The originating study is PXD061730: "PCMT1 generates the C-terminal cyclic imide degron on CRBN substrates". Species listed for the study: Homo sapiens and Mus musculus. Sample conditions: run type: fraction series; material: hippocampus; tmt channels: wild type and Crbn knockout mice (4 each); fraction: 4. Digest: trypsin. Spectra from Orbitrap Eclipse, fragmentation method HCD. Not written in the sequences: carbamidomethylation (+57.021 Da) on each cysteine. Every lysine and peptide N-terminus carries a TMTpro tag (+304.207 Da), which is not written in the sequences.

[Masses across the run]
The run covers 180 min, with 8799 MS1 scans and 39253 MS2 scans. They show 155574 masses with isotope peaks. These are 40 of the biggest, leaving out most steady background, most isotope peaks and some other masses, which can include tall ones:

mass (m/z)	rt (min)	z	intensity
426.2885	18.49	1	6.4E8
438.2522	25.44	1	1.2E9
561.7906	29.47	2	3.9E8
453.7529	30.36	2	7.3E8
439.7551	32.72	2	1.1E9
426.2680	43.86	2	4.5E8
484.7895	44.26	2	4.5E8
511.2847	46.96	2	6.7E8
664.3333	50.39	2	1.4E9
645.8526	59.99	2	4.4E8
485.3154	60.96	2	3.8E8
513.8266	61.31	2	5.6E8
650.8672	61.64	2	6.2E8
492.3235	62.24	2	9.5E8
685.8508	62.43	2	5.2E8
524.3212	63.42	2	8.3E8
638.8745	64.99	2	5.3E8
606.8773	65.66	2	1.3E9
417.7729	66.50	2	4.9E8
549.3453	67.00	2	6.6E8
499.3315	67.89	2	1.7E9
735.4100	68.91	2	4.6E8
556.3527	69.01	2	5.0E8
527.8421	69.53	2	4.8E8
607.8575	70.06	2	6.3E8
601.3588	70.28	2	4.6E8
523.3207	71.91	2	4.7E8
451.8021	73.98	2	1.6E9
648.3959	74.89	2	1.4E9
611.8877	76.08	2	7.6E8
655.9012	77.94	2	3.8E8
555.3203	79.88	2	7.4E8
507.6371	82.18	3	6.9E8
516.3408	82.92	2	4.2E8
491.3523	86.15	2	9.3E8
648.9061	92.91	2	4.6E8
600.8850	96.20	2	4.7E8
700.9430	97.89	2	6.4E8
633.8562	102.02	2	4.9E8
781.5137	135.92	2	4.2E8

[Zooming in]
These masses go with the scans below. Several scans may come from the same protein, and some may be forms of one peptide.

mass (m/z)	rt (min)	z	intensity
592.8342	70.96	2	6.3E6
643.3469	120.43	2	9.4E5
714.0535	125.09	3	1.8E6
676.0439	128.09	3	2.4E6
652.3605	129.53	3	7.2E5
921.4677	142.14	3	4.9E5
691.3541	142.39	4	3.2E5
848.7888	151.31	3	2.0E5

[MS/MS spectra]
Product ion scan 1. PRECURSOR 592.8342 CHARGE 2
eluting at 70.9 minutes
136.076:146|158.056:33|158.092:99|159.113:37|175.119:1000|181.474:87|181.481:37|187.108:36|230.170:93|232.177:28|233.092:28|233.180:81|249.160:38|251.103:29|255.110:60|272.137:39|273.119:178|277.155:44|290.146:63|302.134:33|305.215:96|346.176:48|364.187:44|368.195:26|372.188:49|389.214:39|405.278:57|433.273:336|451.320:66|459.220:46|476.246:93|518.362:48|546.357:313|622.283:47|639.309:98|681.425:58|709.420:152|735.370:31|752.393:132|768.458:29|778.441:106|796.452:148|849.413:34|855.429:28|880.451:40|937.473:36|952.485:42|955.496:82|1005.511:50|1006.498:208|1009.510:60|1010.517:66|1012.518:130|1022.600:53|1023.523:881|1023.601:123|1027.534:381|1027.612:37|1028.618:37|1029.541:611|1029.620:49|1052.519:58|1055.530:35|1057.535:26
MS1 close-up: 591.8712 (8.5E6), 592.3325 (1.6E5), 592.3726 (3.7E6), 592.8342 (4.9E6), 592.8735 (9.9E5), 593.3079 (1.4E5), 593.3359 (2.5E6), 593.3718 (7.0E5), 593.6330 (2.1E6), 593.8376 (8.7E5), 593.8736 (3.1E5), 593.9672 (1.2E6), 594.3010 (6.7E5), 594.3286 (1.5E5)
Fragment matches:
mz,ion
136.076,Imm-Y
158.092,y1-NH3
159.113,int. SV-CO
175.119,y1
187.108,int. SV
233.092,int. YS-H2O
249.160,int. LY-CO
251.103,int. YS
272.137,y2-H2O
273.119,y2-NH3
277.155,int. LY
290.146,y2
302.134,int. SVD
305.215,cleaved tag
346.176,int. LYS-H2O
364.187,int. LYS
372.188,y3-NH3
389.214,y3
405.278,a1
433.273,b1
459.220,y4-NH3
476.246,y4
518.362,a2
546.357,b2
622.283,y5-NH3
639.309,y5
681.425,a3
709.420,b3
735.370,y6-NH3
752.393,y6
768.458,a4
778.441,b4-H2O
796.452,b4
Best match: QLYSVDR, probability 0.99
From: Clathrin heavy chain 1 (Cltc, Q68FD5) (or a close relative)

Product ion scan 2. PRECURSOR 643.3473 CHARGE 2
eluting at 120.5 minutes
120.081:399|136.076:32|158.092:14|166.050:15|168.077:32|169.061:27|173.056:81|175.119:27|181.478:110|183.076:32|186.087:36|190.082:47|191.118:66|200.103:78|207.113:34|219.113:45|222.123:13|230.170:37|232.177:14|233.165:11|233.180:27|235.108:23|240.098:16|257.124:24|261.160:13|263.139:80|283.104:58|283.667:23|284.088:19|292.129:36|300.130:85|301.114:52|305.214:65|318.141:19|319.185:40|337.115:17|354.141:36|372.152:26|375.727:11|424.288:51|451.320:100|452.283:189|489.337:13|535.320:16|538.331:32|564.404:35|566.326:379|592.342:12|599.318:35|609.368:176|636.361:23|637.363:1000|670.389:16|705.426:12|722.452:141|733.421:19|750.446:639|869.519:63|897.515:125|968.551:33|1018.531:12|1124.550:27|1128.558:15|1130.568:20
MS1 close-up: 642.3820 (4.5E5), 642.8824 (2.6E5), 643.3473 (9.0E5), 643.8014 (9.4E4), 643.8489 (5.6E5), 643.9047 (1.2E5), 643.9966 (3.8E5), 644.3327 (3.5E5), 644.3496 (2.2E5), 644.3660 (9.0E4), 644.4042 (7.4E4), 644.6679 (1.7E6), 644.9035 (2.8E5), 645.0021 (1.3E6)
Fragment matches:
mz,ion
120.081,Imm-F
158.092,int. NA-CO
173.056,y2-NH3
186.087,int. NA
190.082,y2
191.118,int. FA-CO
200.103,int. AQ
219.113,int. FA
233.165,int. LF-CO
257.124,int. AQG
261.160,int. LF
300.130,y3-H2O
301.114,y3-NH3
305.214,cleaved tag
318.141,y3
372.152,y4-NH3
424.288,a1
452.283,b1
538.331,a2
566.326,b2
609.368,a3
637.363,b3
722.452,a4
733.421,b4-NH3
750.446,b4
869.519,a5
897.515,b5
968.551,b6
Best match: FNALFAQGN, probability 0.99
From: Clathrin heavy chain 1 (Cltc, Q68FD5)

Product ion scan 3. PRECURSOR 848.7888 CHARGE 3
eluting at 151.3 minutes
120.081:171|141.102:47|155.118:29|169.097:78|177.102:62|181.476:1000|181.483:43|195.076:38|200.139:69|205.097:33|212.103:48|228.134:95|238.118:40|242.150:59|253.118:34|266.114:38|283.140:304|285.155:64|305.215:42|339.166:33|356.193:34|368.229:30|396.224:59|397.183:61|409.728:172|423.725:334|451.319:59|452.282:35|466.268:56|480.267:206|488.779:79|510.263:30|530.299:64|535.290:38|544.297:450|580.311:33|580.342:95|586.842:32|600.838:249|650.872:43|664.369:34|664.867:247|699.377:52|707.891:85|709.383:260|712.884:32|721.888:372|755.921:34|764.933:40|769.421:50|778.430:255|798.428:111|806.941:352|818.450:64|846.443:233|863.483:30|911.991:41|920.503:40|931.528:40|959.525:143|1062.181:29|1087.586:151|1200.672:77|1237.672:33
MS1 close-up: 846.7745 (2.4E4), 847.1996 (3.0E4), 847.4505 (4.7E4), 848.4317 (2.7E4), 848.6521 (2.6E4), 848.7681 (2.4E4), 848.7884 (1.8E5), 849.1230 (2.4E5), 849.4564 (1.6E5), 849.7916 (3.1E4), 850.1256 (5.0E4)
Fragment matches:
mz,ion
120.081,Imm-F
141.102,int. PA-CO
169.097,int. PA
177.102,int. GF-CO
200.139,int. NL-CO
205.097,int. GF
212.103,int. NP
228.134,int. NL
242.150,int. LQ
253.118,y2
283.140,int. NPA
285.155,int. NLG
305.215,cleaved tag
356.193,int. LQN
396.224,int. INPA
397.183,int. NPAN
423.725,b4^2+
452.282,b1
480.267,b5^2+
535.290,b6-H2O^2+
544.297,b6^2+
580.342,b2
600.838,b7^2+
664.867,b8^2+
709.383,b3
712.884,b9-H2O^2+
721.888,b9^2+
769.421,b10-H2O^2+
778.430,b10^2+
798.428,b11-NH3^2+
806.941,b11^2+
818.450,a4
846.443,b4
863.483,b12^2+
911.991,b13-NH3^2+
920.503,b13^2+
931.528,a5
959.525,b5
1087.586,b6
1200.672,b7
Best match: FQEHLQLQNLGINPANIGFS, probability 0.99
From: Clathrin heavy chain 1 (Cltc, Q68FD5)

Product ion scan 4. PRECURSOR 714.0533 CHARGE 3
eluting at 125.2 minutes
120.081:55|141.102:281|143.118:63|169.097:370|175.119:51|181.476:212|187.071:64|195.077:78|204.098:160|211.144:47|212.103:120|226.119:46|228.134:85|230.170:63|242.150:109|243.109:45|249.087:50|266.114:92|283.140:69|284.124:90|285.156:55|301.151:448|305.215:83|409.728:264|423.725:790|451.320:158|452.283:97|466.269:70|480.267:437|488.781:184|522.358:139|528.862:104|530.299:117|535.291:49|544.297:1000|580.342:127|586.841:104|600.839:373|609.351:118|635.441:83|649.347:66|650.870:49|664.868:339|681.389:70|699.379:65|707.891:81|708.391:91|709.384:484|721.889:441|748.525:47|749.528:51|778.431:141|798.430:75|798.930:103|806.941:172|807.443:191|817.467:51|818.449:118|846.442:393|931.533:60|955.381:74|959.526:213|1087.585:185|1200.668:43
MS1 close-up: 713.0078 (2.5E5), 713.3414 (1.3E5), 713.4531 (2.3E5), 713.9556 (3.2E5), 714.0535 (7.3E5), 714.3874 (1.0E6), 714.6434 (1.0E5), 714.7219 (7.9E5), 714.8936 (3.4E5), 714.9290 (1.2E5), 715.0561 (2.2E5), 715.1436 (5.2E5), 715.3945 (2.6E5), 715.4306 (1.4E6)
Against scan 3, this peptide measures about 404.21 Da lighter. Shared peaks include scan 3's b6, b6^2+, b7, b7^2+, b8^2+, b9^2+, b10^2+ and b11^2+.
Fragment matches:
mz,ion
120.081,Imm-F
141.102,int. PA-CO
169.097,int. PA
187.071,y2-NH3
204.098,y2
212.103,int. NP
228.134,int. NL
242.150,int. LQ
243.109,int. QN
283.140,y3-H2O
284.124,y3-NH3
285.156,int. NLG
301.151,y3
305.215,cleaved tag
423.725,b4^2+
452.283,b1
480.267,b5^2+
535.291,b6-H2O^2+
544.297,b6^2+
580.342,b2
600.839,b7^2+
664.868,b8^2+
681.389,a3
709.384,b3
721.889,b9^2+
778.431,b10^2+
798.430,b11-NH3^2+
798.930,b11-NH3^2+ isotope
806.941,b11^2+
807.443,b11^2+ isotope
818.449,a4
846.442,b4
931.533,a5
959.526,b5
1087.585,b6
1200.668,b7
Best match: FQEHLQLQNLGINPAN, probability 0.99
From: Clathrin heavy chain 1 (Cltc, Q68FD5)

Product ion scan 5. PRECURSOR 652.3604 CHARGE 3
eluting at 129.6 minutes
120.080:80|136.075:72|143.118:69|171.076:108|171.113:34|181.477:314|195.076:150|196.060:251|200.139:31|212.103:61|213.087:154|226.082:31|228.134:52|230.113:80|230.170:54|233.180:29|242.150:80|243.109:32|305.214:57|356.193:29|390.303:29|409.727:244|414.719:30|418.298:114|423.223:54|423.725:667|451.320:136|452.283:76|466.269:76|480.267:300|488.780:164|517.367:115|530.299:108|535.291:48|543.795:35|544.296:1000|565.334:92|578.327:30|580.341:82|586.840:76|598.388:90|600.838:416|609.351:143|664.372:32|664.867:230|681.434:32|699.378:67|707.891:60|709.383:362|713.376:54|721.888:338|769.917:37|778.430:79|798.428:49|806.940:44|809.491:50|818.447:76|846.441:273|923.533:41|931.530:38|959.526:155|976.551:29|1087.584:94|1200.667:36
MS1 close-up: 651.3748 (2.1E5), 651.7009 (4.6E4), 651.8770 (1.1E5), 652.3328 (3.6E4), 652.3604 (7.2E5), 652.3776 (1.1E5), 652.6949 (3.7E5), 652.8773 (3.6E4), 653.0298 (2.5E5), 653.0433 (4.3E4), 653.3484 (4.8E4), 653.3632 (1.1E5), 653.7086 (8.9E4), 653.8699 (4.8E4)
Relative to scan 4, this peptide measures about 185.08 Da lighter. Recurring here: scan 4's b6, b6^2+, b7, b7^2+, b8^2+, b9^2+, b10^2+ and b11^2+.
Fragment matches:
mz,ion
120.080,Imm-F
143.118,int. LG-CO
171.113,int. LG
200.139,int. NL-CO
212.103,y2-H2O
213.087,y2-NH3
228.134,int. NL
230.113,y2
242.150,int. LQ
243.109,int. QN
305.214,cleaved tag
356.193,int. LQN
414.719,b4-H2O^2+
423.725,b4^2+
452.283,b1
480.267,b5^2+
535.291,b6-H2O^2+
544.296,b6^2+
580.341,b2
600.838,b7^2+
664.867,b8^2+
709.383,b3
713.376,b9-NH3^2+
721.888,b9^2+
769.917,b10-NH3^2+
778.430,b10^2+
798.428,b11-NH3^2+
806.940,b11^2+
818.447,a4
846.441,b4
931.530,a5
959.526,b5
1087.584,b6
1200.667,b7
Best match: FQEHLQLQNLGINP, probability 0.99
From: Clathrin heavy chain 1 (Cltc, Q68FD5)

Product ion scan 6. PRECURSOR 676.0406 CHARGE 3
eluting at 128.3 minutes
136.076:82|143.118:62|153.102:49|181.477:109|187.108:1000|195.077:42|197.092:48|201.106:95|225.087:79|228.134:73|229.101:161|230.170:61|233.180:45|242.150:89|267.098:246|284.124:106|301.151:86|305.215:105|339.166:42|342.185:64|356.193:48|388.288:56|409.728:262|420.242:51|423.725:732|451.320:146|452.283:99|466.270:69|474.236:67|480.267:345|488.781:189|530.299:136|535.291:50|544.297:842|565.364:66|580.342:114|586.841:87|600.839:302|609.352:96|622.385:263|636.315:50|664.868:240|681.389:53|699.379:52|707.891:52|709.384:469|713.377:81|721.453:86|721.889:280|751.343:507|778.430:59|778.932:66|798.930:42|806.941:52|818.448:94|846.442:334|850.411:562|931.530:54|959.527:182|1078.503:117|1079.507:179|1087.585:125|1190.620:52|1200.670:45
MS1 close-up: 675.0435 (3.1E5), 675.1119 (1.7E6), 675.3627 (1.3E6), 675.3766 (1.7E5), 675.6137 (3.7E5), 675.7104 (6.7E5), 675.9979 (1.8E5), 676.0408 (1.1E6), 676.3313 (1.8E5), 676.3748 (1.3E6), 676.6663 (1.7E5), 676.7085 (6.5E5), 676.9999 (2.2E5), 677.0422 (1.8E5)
Against scan 5, the neutral mass is about 71.04 Da heavier. Shared peaks include scan 5's b6, b6^2+, b7, b7^2+, b8^2+, b9^2+, b10^2+ and b11^2+. Moved by the same mass: that scan's y2 to 301.151 (y3 here).
Fragment matches:
mz,ion
187.108,y2
228.134,int. NL
242.150,int. LQ
284.124,y3-NH3
301.151,y3
305.215,cleaved tag
356.193,int. LQN
423.725,b4^2+
452.283,b1
480.267,b5^2+
535.291,b6-H2O^2+
544.297,b6^2+
580.342,b2
600.839,b7^2+
664.868,b8^2+
681.389,a3
709.384,b3
713.377,b9-NH3^2+
721.889,b9^2+
778.430,b10^2+
778.932,b10^2+ isotope
806.941,b11^2+
818.448,a4
846.442,b4
931.530,a5
959.527,b5
1087.585,b6
1200.670,b7
Best match: FQEHLQLQNLGINPA, probability 0.99
From: Clathrin heavy chain 1 (Cltc, Q68FD5)

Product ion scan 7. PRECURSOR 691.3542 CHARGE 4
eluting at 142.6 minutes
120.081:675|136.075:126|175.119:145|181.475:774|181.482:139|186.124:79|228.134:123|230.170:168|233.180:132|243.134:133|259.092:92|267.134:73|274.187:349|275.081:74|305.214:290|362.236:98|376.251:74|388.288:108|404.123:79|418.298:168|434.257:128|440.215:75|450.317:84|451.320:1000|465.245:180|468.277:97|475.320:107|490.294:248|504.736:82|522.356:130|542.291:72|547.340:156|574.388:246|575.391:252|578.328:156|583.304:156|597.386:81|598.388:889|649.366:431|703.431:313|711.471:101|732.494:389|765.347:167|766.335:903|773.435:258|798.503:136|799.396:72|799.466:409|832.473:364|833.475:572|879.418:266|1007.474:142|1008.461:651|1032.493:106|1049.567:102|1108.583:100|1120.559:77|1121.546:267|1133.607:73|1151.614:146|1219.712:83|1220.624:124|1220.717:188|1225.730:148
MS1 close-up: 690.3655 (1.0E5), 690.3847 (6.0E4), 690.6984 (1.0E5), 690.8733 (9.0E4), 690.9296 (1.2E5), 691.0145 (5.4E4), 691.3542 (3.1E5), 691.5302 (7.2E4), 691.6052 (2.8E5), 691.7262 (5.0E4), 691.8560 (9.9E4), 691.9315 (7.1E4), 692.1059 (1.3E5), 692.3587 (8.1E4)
Fragment matches:
mz,ion
120.081,Imm-F
305.214,cleaved tag
362.236,b1
404.123,int. CNE
451.320,y1
598.388,y2
711.471,y3
766.335,b4
798.503,y4
879.418,b5
1008.461,b6
1121.546,b7
Best match: GQ(+0.98)CDLELINVCNENSLFK, probability 0.50; alternatively anything else, probability 0.50
From: Clathrin heavy chain 1 (Cltc, Q68FD5), if the peptide is right

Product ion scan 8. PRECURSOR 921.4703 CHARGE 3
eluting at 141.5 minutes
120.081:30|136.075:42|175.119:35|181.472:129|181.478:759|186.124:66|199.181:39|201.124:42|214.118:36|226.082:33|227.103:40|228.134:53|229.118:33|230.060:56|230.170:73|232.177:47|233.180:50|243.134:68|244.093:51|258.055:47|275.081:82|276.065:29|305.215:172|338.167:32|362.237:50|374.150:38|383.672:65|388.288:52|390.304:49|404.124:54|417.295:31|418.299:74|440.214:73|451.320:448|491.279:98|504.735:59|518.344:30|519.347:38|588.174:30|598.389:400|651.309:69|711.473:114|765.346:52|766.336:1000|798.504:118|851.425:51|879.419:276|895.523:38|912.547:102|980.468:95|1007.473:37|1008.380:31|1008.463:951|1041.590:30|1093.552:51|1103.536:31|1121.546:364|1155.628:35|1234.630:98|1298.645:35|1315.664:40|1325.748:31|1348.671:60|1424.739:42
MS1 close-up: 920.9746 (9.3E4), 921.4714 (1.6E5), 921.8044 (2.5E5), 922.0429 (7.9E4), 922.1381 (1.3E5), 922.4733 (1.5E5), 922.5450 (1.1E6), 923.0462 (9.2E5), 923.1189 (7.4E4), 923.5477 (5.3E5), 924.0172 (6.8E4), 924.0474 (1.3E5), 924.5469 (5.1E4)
Fragment matches:
mz,ion
120.081,Imm-F
186.124,int. NV-CO
201.124,int. SL
214.118,int. NV
226.082,int. NE-H2O
228.134,int. IN
229.118,int. DL
243.134,int. LE
244.093,int. NE
275.081,int. CN
276.065,int. CD
305.215,cleaved tag
362.237,b1
374.150,int. NVC
404.124,int. CNE
451.320,y1
491.279,b2
598.389,y2
651.309,b3
711.473,y3
766.336,b4
798.504,y4
851.425,a5
879.419,b5
895.523,y5-NH3
912.547,y5
980.468,a6
1008.463,b6
1041.590,y6
1093.552,a7
1103.536,b7-H2O
1121.546,b7
1155.628,y7
1234.630,b8
1298.645,y8-NH3
1315.664,y8
1348.671,b9
Best match: GQ(+0.98)CDLELINVCNENSLFK, probability 0.99
From: Clathrin heavy chain 1 (Cltc, Q68FD5)

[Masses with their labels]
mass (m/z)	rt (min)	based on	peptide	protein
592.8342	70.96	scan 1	QLYSVDR	Cltc (or a close relative)
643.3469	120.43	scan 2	FNALFAQGN	Cltc
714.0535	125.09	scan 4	FQEHLQLQNLGINPAN	Cltc
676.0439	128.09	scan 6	FQEHLQLQNLGINPA	Cltc
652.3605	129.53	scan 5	FQEHLQLQNLGINP	Cltc
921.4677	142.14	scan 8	GQ(+0.98)CDLELINVCNENSLFK	Cltc
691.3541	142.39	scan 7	GQ(+0.98)CDLELINVCNENSLFK (uncertain)	Cltc, if the peptide is right
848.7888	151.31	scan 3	FQEHLQLQNLGINPANIGFS	Cltc

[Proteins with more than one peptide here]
- Scans 1, 2, 3, 4, 5, 6 and 8: 7 peptides of Clathrin heavy chain 1 (Cltc, Q68FD5). These scans cover residues 9-28, 182-188, 368-376 and 924-941 of its 1675 residues. 1 of the peptides could also come from a close relative. Scan 7 may belong here too.